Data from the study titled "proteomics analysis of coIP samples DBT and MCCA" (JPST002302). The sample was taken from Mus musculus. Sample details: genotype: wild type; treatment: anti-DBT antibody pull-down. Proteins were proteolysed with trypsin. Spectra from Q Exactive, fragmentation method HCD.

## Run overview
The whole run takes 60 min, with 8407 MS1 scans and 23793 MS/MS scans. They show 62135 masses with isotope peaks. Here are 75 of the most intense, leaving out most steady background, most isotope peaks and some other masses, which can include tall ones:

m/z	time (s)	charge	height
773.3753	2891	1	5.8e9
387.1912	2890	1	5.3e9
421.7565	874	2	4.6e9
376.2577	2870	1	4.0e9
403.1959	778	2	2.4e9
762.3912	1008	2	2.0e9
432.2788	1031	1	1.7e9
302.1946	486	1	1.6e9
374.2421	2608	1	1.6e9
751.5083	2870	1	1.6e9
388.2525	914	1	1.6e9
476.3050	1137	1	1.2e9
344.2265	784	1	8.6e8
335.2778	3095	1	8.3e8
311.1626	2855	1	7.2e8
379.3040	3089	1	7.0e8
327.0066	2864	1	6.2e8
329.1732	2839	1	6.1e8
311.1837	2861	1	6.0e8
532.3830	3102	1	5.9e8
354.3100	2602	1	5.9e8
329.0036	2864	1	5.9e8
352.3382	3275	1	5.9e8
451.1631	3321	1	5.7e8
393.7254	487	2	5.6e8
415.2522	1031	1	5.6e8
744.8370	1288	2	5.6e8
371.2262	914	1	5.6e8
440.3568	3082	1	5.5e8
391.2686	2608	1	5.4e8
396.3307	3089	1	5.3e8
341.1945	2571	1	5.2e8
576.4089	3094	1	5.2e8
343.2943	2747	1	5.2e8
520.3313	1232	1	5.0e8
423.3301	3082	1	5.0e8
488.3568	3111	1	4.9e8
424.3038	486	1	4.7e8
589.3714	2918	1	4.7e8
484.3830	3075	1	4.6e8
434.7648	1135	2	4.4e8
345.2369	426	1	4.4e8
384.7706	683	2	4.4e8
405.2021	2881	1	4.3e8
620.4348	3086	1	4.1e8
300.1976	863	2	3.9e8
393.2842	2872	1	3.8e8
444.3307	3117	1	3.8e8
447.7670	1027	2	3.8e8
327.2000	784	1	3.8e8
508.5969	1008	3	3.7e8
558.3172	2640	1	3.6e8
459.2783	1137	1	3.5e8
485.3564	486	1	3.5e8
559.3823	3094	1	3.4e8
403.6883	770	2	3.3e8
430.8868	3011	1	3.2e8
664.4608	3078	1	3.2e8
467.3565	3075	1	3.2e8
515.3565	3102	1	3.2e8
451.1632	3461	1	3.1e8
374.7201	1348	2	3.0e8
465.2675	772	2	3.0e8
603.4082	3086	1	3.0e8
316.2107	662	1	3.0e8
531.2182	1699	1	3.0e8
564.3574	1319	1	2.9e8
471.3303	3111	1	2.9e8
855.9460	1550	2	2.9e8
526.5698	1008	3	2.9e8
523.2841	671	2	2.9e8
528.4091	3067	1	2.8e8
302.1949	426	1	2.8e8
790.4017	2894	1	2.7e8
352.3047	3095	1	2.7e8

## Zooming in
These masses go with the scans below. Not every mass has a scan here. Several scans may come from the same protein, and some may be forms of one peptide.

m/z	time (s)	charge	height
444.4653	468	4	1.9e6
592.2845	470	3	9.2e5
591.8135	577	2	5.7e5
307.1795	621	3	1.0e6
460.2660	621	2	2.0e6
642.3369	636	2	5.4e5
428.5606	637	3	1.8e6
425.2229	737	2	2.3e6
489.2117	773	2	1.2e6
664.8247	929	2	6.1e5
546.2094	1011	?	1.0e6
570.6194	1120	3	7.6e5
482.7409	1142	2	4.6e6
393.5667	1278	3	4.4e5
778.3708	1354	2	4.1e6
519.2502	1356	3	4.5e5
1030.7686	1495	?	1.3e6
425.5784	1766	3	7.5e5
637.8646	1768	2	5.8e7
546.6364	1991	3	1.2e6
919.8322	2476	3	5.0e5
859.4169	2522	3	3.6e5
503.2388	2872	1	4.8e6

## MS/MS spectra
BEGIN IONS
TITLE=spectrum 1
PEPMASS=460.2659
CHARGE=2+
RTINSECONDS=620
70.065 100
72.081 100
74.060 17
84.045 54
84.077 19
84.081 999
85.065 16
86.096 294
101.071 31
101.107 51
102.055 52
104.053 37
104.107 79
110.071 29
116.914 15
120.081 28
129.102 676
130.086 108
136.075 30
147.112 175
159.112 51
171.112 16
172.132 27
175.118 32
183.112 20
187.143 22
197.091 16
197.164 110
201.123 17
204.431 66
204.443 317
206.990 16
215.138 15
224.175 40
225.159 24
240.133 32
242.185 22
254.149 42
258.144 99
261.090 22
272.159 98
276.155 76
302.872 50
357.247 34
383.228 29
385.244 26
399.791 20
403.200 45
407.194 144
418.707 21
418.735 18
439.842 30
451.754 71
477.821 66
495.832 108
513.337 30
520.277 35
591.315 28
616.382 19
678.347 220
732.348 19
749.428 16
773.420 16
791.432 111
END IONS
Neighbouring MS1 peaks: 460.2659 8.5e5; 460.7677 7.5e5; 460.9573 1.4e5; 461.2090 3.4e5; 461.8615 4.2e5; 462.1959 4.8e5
Peptide call: KLSAIMEK, probability 99%
From: Adenylate kinase isoenzyme 1 (Ak1, Q9R0Y5)
Peak annotations: [(84.05, "imm(E-H2O)"), (84.08, "imm(K-NH3)"), (86.10, "imm(L/I)"), (101.11, "a1"), (102.06, "imm(E)"), (104.05, "imm(M)"), (129.10, "y1-H2O"), (130.09, "y1-NH3"), (147.11, "y1"), (224.18, "b2-H2O"), (225.16, "b2-NH3"), (242.19, "b2"), (254.15, "int. LSA-H2O"), (258.14, "y2-H2O"), (272.16, "int. LSA"), (276.16, "y2"), (383.23, "b4-NH3"), (385.24, "int. LSAI"), (403.20, "int. SAIM"), (407.19, "y3"), (451.75, "prec-NH3 2+"), (513.34, "b5"), (520.28, "y4"), (591.32, "y5"), (678.35, "y6"), (773.42, "b7"), (791.43, "y7")]

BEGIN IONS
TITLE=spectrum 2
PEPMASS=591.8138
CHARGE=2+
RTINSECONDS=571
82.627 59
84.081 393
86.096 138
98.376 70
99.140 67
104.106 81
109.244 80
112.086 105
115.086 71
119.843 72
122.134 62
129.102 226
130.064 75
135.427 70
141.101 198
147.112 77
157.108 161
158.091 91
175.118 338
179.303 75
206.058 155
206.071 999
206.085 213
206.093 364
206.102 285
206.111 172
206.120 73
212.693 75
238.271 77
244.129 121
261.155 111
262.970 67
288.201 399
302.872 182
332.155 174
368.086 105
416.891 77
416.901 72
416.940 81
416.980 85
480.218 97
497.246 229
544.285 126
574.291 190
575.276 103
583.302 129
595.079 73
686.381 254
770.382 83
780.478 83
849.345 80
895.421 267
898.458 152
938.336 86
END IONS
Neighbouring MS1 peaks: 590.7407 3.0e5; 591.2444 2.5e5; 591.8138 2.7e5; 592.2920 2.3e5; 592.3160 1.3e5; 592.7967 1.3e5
Peptide call: RQPDTPAELR, probability 90%
From: Maleylacetoacetate isomerase (Gstz1, Q9WVL0)
Peak annotations: [(86.10, "imm(L/I)"), (112.09, "imm(R-NH3)"), (157.11, "y1-H2O"), (158.09, "y1-NH3"), (175.12, "y1"), (288.20, "y2"), (480.22, "b4-NH3"), (497.25, "b4"), (583.30, "prec-NH3 2+"), (686.38, "y6"), (895.42, "b8"), (898.46, "y8")]

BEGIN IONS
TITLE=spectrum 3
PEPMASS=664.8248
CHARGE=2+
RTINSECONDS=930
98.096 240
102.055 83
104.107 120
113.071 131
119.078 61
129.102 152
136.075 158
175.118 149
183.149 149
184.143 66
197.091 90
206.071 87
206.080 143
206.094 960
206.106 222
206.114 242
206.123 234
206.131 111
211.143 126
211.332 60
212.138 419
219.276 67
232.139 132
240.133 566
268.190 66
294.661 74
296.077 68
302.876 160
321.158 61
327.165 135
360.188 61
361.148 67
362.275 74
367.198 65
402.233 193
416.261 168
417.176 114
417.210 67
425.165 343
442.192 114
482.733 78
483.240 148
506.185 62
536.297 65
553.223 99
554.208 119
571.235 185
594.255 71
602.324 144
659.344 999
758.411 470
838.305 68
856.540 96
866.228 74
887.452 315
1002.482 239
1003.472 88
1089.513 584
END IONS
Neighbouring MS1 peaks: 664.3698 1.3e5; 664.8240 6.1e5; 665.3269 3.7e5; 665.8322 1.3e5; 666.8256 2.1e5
Peptide call: (+26)-VNSDEVGGEALGR, probability 70%
From: Hemoglobin subunit beta-1 (Hbb-b1, P02088) (or a close relative), if the peptide is right
Peak annotations: [(98.10, "a1"), (102.06, "imm(E)"), (175.12, "y1"), (212.14, "a2"), (232.14, "y2"), (240.13, "b2"), (327.17, "b3"), (416.26, "y4"), (425.17, "b4-NH3"), (442.19, "b4"), (553.22, "b5-H2O"), (554.21, "b5-NH3"), (571.24, "b5"), (602.32, "y6"), (659.34, "y7"), (758.41, "y8"), (887.45, "y9"), (1002.48, "y10"), (1089.51, "y11")]

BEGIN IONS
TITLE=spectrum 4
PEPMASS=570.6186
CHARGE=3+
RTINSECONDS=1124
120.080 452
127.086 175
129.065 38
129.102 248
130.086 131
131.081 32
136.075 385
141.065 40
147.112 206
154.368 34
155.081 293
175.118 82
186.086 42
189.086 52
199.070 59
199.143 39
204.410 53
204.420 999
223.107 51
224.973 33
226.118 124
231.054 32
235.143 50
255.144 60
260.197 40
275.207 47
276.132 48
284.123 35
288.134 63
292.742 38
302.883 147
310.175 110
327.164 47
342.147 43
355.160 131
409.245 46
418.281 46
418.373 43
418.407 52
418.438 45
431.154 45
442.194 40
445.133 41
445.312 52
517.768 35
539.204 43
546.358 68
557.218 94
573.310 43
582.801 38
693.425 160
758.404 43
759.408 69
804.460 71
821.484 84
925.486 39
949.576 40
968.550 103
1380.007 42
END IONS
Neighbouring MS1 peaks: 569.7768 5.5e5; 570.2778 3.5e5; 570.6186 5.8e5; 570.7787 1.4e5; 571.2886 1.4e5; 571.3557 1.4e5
Peptide call: (+26)-AGAESDGQFQFTGIKK, probability 90%
From: ATP synthase F(0) complex subunit k, mitochondrial (Atp5mk, Q78IK2)
Peak annotations: [(120.08, "imm(F)"), (127.09, "a2"), (129.10, "y1-H2O"), (130.09, "y1-NH3"), (147.11, "y1"), (155.08, "b2"), (226.12, "b3"), (275.21, "y2"), (327.16, "a4"), (355.16, "b4"), (442.19, "b5"), (445.31, "y4"), (539.20, "b6-H2O"), (546.36, "y5"), (557.22, "b6"), (693.43, "y6"), (804.46, "y7-NH3"), (821.48, "y7"), (968.55, "y8")]

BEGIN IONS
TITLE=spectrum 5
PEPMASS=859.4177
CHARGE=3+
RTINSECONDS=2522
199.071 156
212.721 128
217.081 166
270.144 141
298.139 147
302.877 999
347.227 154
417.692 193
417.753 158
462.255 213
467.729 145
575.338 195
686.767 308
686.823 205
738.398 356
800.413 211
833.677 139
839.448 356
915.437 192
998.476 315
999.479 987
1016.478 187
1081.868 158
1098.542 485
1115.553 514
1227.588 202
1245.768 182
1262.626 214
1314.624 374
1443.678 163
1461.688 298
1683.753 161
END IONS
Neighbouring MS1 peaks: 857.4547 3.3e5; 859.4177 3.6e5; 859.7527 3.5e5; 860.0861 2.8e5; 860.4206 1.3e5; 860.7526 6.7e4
Peptide call: KVN(deam)AEGTVDTVFSEVC(cam)TYLDSLK, probability 90%
From: Adenylate kinase isoenzyme 1 (Ak1, Q9R0Y5)
Peak annotations: [(199.07, "int. DT-H2O"), (217.08, "int. DT"), (347.23, "y3"), (462.26, "y4"), (575.34, "y5"), (738.40, "y6"), (800.41, "b8"), (839.45, "y7"), (915.44, "b9"), (998.48, "b10-H2O"), (999.48, "y8"), (1016.48, "b10"), (1098.54, "y9"), (1115.55, "b11"), (1227.59, "y10"), (1262.63, "b12"), (1314.62, "y11"), (1443.68, "y12-H2O"), (1461.69, "y12")]

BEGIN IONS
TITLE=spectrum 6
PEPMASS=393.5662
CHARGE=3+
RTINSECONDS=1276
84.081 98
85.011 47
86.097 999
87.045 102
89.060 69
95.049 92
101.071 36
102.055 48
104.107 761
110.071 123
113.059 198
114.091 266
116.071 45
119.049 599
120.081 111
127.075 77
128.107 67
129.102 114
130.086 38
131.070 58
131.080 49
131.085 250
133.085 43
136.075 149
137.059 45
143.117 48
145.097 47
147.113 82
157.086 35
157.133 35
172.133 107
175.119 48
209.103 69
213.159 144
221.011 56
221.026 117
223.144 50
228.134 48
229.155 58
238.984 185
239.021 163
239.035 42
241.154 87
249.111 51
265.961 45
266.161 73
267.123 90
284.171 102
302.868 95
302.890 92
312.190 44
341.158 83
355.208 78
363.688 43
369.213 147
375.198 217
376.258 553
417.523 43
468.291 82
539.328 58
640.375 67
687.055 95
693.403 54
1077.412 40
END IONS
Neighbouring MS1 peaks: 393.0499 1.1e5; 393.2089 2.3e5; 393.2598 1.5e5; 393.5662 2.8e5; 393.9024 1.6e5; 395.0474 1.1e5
Peptide call: (ac)-VVAGVATALAHK, probability 75%
From: Hemoglobin subunit beta-1 (Hbb-b1, P02088) (or a close relative), if the peptide is right
Peak annotations: [(84.08, "imm(K-NH3)"), (86.10, "imm(L/I)"), (110.07, "imm(H)"), (114.09, "a1"), (129.10, "y1-H2O"), (130.09, "y1-NH3"), (147.11, "y1"), (213.16, "a2"), (223.14, "b2-H2O"), (228.13, "int. VAG"), (241.15, "b2"), (266.16, "y2-H2O"), (284.17, "y2"), (312.19, "b3"), (355.21, "y3"), (369.21, "b4")]

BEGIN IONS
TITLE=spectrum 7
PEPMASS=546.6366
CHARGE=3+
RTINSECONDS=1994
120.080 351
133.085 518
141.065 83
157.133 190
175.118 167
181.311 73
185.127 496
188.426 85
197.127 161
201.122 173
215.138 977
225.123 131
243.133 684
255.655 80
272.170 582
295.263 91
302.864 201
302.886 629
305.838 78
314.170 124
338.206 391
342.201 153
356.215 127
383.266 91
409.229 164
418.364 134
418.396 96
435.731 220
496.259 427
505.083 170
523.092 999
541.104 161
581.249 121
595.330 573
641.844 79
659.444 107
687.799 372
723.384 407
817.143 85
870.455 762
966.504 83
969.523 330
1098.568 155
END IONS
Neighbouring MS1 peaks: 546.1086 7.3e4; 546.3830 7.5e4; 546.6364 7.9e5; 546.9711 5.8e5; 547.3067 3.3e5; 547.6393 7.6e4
Peptide call: ELLALEVFQVSHPR, probability 99%
From: Maleylacetoacetate isomerase (Gstz1, Q9WVL0)
Peak annotations: [(120.08, "imm(F)"), (157.13, "int. LA-CO"), (175.12, "y1"), (185.13, "int. LA"), (215.14, "a2"), (225.12, "b2-H2O"), (243.13, "b2"), (272.17, "y2"), (314.17, "int. ALE"), (338.21, "b3-H2O"), (342.20, "int. LEV"), (356.22, "b3"), (409.23, "y3"), (435.73, "y7 2+"), (496.26, "y4"), (595.33, "y5"), (641.84, "y11 2+"), (723.38, "y6"), (870.46, "y7"), (969.52, "y8"), (1098.57, "y9")]

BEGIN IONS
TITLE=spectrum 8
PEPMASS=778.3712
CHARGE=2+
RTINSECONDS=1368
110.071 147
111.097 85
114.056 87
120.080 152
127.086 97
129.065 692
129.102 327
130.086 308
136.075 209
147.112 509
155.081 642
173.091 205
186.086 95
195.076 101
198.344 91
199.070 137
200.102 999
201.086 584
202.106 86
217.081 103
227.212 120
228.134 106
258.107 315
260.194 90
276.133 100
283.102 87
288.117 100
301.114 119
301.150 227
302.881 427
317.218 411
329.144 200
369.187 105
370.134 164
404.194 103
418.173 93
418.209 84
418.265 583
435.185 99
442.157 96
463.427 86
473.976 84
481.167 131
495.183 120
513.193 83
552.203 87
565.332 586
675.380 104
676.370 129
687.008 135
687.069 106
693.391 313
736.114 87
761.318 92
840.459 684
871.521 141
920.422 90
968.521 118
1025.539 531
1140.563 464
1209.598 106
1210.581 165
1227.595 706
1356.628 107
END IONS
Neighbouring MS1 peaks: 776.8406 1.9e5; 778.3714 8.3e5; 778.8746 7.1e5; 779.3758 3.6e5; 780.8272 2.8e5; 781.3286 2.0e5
Peptide call: AGAESDGQFQFTGIK, probability 99%
From: ATP synthase F(0) complex subunit k, mitochondrial (Atp5mk, Q78IK2)
Peak annotations: [(120.08, "imm(F)"), (129.07, "b2"), (129.10, "y1-H2O"), (130.09, "y1-NH3"), (147.11, "y1"), (173.09, "int. AE-CO"), (186.09, "int. GQ"), (199.07, "int. ES-H2O"), (200.10, "b3"), (201.09, "int. AE"), (217.08, "int. ES"), (258.11, "int. GAE"), (260.19, "y2"), (276.13, "int. QF"), (288.12, "int. AES"), (301.11, "int. DGQ"), (301.15, "a4"), (317.22, "y3"), (329.14, "b4"), (404.19, "int. QFQ"), (418.27, "y4"), (513.19, "b6-H2O"), (565.33, "y5"), (675.38, "y6-H2O"), (676.37, "y6-NH3"), (693.39, "y6"), (840.46, "y7"), (968.52, "y8"), (1025.54, "y9"), (1140.56, "y10"), (1227.60, "y11"), (1356.63, "y12")]

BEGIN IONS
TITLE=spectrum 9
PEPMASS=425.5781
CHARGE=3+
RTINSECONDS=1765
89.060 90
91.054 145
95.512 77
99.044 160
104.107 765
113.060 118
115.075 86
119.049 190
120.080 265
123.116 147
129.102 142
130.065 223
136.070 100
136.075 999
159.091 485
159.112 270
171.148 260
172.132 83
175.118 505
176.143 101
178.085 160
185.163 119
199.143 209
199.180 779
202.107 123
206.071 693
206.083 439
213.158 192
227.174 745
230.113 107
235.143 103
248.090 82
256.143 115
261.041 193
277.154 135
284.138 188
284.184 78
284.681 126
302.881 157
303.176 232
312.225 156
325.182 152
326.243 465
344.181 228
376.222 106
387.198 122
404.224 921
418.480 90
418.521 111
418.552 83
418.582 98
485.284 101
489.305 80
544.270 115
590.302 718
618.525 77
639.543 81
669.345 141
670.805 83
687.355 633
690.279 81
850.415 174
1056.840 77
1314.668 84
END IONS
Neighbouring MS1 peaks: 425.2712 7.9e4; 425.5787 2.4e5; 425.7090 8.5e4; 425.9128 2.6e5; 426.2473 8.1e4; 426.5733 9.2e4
Peptide call: LLVVYPWTQR, probability 99%
From: Hemoglobin subunit beta-1 (Hbb-b1, P02088) (or a close relative)
Peak annotations: [(136.08, "imm(Y)"), (159.09, "imm(W)"), (171.15, "int. VV-CO"), (175.12, "y1"), (185.16, "int. LV-CO"), (199.14, "int. VV"), (199.18, "a2"), (213.16, "int. LV"), (227.17, "b2"), (230.11, "int. TQ"), (256.14, "int. PW-CO"), (284.14, "int. PW"), (303.18, "y2"), (312.23, "int. LVV"), (326.24, "b3"), (344.18, "y5 2+"), (387.20, "y3-NH3"), (404.22, "y3"), (590.30, "y4"), (669.35, "y5-H2O"), (687.36, "y5"), (850.42, "y6")]

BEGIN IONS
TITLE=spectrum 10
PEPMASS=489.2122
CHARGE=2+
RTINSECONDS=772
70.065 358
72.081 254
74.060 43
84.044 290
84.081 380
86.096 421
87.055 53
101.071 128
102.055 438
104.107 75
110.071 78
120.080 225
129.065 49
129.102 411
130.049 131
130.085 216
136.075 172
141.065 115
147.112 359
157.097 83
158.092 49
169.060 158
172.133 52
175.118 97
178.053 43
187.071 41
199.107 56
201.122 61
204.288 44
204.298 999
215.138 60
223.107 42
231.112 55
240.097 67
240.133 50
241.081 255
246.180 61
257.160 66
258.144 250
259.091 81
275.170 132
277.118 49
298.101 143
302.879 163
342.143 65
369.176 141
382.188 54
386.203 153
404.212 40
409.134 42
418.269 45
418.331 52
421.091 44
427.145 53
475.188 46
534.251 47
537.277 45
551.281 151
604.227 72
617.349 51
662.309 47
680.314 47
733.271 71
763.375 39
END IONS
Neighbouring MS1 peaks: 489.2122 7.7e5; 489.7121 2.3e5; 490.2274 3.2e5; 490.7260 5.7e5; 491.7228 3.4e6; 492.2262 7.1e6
Peptide call: (pyro)-QGEEFEQK, probability 99%
From: Adenylate kinase isoenzyme 1 (Ak1, Q9R0Y5)
Peak annotations: [(84.04, "a1"), (84.08, "imm(K-NH3)"), (101.07, "imm(Q)"), (102.06, "imm(E)"), (120.08, "imm(F)"), (129.10, "y1-H2O"), (130.09, "y1-NH3"), (141.07, "a2"), (147.11, "y1"), (169.06, "b2"), (257.16, "y2-H2O"), (258.14, "y2-NH3"), (275.17, "y2"), (298.10, "b3"), (386.20, "y3-H2O"), (404.21, "y3"), (409.13, "b4-H2O"), (427.15, "b4"), (534.25, "y4-NH3"), (551.28, "y4"), (662.31, "y5-H2O"), (680.31, "y5")]

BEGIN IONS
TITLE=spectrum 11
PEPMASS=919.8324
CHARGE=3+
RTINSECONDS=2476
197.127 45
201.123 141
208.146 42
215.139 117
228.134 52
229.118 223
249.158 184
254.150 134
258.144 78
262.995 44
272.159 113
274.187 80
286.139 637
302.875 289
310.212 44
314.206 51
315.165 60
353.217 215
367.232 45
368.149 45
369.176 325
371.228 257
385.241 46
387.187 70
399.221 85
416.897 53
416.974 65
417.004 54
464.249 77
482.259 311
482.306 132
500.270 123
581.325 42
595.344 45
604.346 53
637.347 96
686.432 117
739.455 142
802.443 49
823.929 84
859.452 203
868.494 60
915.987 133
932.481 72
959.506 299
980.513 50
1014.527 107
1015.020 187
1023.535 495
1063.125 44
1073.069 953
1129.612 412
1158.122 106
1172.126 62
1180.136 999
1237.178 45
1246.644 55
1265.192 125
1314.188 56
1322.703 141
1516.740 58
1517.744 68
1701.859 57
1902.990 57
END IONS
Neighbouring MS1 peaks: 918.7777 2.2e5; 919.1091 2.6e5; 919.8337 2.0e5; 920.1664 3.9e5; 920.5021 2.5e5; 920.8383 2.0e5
Peptide call: IDGITIVQSLAIMEYLEETRPIPR, probability 99%
From: Maleylacetoacetate isomerase (Gstz1, Q9WVL0)
Peak annotations: [(197.13, "int. IT-H2O"), (201.12, "a2"), (215.14, "int. IT"), (228.13, "int. VQ"), (229.12, "b2"), (254.15, "int. GIT-H2O"), (258.14, "a3"), (272.16, "int. GIT"), (286.14, "b3"), (314.21, "int. TIV"), (315.17, "int. VQS"), (371.23, "a4"), (385.24, "int. GITI"), (387.19, "int. DGIT"), (399.22, "b4"), (482.26, "b5-H2O"), (482.31, "y4"), (500.27, "b5"), (595.34, "b6-H2O"), (637.35, "y10 2+"), (739.46, "y6"), (823.93, "y13 2+"), (859.45, "y14 2+"), (868.49, "y7"), (915.99, "y15 2+"), (959.51, "y16 2+"), (980.51, "y8-NH3"), (1014.53, "y17-H2O 2+"), (1015.02, "y17-NH3 2+"), (1023.54, "y17 2+"), (1073.07, "y18 2+"), (1129.61, "y19 2+"), (1180.14, "y20 2+"), (1265.19, "y22 2+"), (1314.19, "y23-NH3 2+"), (1322.70, "y23 2+"), (1516.74, "y12-NH3"), (1517.74, "y12-NH3 isotope")]

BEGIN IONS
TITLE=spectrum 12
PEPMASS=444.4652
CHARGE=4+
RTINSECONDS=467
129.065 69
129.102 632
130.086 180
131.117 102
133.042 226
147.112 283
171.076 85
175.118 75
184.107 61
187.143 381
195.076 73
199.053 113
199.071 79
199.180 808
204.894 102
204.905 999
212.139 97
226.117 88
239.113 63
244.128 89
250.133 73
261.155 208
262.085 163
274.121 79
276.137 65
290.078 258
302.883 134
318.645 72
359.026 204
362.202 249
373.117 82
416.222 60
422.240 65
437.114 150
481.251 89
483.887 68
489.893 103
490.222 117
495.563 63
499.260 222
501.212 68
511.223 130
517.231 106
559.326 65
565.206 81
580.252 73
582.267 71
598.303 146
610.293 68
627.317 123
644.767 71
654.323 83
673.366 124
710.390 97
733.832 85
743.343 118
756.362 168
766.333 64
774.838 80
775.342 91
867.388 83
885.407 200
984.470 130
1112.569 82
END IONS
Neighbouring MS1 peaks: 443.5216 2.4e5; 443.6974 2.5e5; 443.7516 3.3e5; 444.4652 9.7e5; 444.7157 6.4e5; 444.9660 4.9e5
Peptide call: LIC(cam)EM(ox)KVEEQHTNK, probability 99%
From: Acyl-coenzyme A thioesterase 13 (Acot13, Q9CQR4)
Peak annotations: [(129.10, "y1-H2O"), (130.09, "y1-NH3"), (133.04, "imm(C(cam))"), (147.11, "y1"), (199.18, "a2"), (244.13, "y2-NH3"), (250.13, "y4 2+"), (261.16, "y2"), (362.20, "y3"), (437.11, "int. C(cam)EM(ox)"), (481.25, "y4-H2O"), (499.26, "y4"), (565.21, "int. C(cam)EM(ox)K"), (610.29, "y5-NH3"), (627.32, "y5"), (756.36, "y6"), (766.33, "y12-NH3 2+"), (774.84, "y12 2+"), (775.34, "y12 2+ isotope"), (867.39, "y7-H2O"), (885.41, "y7"), (984.47, "y8"), (1112.57, "y9")]

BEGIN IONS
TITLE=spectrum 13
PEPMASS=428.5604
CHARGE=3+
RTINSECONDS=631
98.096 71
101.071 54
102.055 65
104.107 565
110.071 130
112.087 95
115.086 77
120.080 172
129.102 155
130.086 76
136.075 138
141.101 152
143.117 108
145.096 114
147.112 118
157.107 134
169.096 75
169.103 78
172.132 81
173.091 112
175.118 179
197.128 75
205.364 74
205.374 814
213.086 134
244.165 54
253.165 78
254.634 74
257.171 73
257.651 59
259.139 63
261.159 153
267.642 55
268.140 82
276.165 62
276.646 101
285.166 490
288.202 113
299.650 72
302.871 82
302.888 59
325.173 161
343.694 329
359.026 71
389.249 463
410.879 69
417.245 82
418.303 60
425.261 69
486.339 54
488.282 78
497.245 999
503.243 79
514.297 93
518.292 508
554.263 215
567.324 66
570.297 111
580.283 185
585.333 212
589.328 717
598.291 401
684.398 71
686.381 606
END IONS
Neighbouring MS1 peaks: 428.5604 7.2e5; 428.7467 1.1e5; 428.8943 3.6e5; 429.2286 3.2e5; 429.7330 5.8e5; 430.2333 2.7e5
Compared with scan 2, this peptide measures about 101.05 Da heavier. The peaks in common include scan 2's b4. Shifted by that mass: that scan's y1 to 276.17 (y2 here), y2 to 389.25 (y3 here).
Peptide call: RQPDTPAELRT, probability 99%
From: Maleylacetoacetate isomerase (Gstz1, Q9WVL0)
Peak annotations: [(101.07, "imm(Q)"), (102.06, "y1-H2O"), (112.09, "imm(R-NH3)"), (141.10, "int. PA-CO"), (169.10, "int. PA"), (213.09, "int. PD"), (257.17, "a2"), (259.14, "y2-NH3"), (268.14, "b2-NH3"), (276.17, "y2"), (285.17, "b2"), (299.65, "b5 2+"), (343.69, "y6 2+"), (389.25, "y3"), (497.25, "b4"), (518.29, "y4"), (567.32, "int. PAELR"), (570.30, "a5"), (580.28, "b5-H2O"), (589.33, "y5"), (598.29, "b5"), (686.38, "y6")]

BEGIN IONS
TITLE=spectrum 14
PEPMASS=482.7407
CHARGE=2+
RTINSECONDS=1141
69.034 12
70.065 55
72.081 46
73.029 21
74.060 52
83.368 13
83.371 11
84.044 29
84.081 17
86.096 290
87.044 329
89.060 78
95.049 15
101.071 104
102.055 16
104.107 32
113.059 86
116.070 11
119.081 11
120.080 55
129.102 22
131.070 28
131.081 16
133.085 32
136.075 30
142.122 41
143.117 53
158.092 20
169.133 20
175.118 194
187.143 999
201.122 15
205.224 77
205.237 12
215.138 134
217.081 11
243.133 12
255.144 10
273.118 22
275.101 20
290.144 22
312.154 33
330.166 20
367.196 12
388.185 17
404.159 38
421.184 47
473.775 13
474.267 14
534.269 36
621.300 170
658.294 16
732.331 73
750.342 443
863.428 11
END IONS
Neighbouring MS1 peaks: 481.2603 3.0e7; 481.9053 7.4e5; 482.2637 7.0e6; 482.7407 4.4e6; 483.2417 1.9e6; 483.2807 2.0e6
Peptide call: TIESLMDR, probability 99%
From: Small ribosomal subunit protein bS6m (Mrps6, P58064)
Peak annotations: [(74.06, "a1"), (84.04, "imm(E-H2O)"), (86.10, "imm(L/I)"), (102.06, "imm(E)"), (158.09, "y1-NH3"), (175.12, "y1"), (187.14, "a2"), (201.12, "int. SL"), (215.14, "b2"), (217.08, "int. ES"), (243.13, "int. IE"), (273.12, "y2-NH3"), (290.14, "y2"), (312.15, "int. IES-H2O"), (330.17, "int. IES"), (404.16, "y3-NH3"), (421.18, "y3"), (534.27, "y4"), (621.30, "y5"), (732.33, "y6-H2O"), (750.34, "y6"), (863.43, "y7")]

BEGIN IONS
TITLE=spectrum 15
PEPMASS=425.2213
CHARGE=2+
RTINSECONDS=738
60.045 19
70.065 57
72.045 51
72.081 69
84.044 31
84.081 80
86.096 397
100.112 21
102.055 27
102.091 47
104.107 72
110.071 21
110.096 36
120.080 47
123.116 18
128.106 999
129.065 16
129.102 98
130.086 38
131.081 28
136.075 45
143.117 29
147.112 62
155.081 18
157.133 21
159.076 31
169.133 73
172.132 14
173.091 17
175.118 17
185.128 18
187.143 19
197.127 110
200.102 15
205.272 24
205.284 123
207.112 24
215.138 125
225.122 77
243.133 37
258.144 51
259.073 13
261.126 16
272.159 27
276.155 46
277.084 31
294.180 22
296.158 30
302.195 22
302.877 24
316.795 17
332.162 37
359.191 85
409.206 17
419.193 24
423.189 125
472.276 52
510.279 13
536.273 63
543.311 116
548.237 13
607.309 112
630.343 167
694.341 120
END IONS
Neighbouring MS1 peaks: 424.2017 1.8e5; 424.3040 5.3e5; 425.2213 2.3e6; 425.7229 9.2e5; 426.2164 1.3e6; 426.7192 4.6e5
Peptide call: (ac)-LSAIM(ox)EK, probability 90%
From: Adenylate kinase isoenzyme 1 (Ak1, Q9R0Y5)
Peak annotations: [(60.05, "imm(S)"), (84.04, "imm(E-H2O)"), (84.08, "imm(K-NH3)"), (86.10, "imm(L/I)"), (102.06, "imm(E)"), (128.11, "a1"), (129.10, "y1-H2O"), (130.09, "y1-NH3"), (131.08, "int. SA-CO"), (147.11, "y1"), (157.13, "int. AI-CO"), (159.08, "int. SA"), (185.13, "int. AI"), (215.14, "a2"), (225.12, "b2-H2O"), (243.13, "b2"), (258.14, "y2-H2O"), (259.07, "int. M(ox)E-H2O"), (261.13, "int. IM(ox)"), (272.16, "int. SAI"), (276.16, "y2"), (277.08, "int. M(ox)E"), (296.16, "b3-H2O"), (332.16, "int. AIM(ox)"), (359.19, "y3-CH4SO"), (419.19, "int. SAIM(ox)"), (423.19, "y3"), (472.28, "y4-CH4SO"), (536.27, "y4"), (543.31, "y5-CH4SO"), (607.31, "y5"), (630.34, "y6-CH4SO"), (694.34, "y6")]

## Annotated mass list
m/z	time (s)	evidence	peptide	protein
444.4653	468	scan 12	LIC(cam)EM(ox)KVEEQHTNK	Acot13
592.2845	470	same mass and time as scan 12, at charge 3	LIC(cam)EM(ox)KVEEQHTNK	Acot13
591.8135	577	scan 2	RQPDTPAELR	Gstz1
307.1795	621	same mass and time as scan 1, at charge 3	KLSAIMEK	Ak1
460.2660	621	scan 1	KLSAIMEK	Ak1
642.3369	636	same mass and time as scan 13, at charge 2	RQPDTPAELRT	Gstz1
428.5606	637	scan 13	RQPDTPAELRT	Gstz1
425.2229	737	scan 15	(ac)-LSAIM(ox)EK	Ak1
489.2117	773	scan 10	(pyro)-QGEEFEQK	Ak1
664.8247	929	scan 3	(+26)-VNSDEVGGEALGR (uncertain)	Hbb-b1 (or a close relative), if the peptide is right
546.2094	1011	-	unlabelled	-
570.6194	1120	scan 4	(+26)-AGAESDGQFQFTGIKK	Atp5mk
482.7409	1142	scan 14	TIESLMDR	Mrps6
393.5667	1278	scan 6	(ac)-VVAGVATALAHK (uncertain)	Hbb-b1 (or a close relative), if the peptide is right
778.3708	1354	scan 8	AGAESDGQFQFTGIK	Atp5mk
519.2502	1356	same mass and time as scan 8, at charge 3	AGAESDGQFQFTGIK	Atp5mk
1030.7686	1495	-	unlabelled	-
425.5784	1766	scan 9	LLVVYPWTQR	Hbb-b1 (or a close relative)
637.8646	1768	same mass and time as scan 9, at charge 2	LLVVYPWTQR	Hbb-b1 (or a close relative)
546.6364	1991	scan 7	ELLALEVFQVSHPR	Gstz1
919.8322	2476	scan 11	IDGITIVQSLAIMEYLEETRPIPR	Gstz1
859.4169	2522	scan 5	KVN(deam)AEGTVDTVFSEVC(cam)TYLDSLK	Ak1
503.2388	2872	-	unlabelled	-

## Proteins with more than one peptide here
- Scans 1, 5, 10 and 15: 4 peptides of Adenylate kinase isoenzyme 1 (Ak1, Q9R0Y5). These scans cover residues 56-63, 101-108 and 172-194 of its 194 residues.
- Scans 2, 7, 11 and 13: 4 peptides of Maleylacetoacetate isomerase (Gstz1, Q9WVL0). These scans cover residues 64-87 and 192-216 of its 216 residues.
- Scans 4 and 8: 2 peptides of ATP synthase F(0) complex subunit k, mitochondrial (Atp5mk, Q78IK2). These scans cover residues 2-17 of its 58 residues.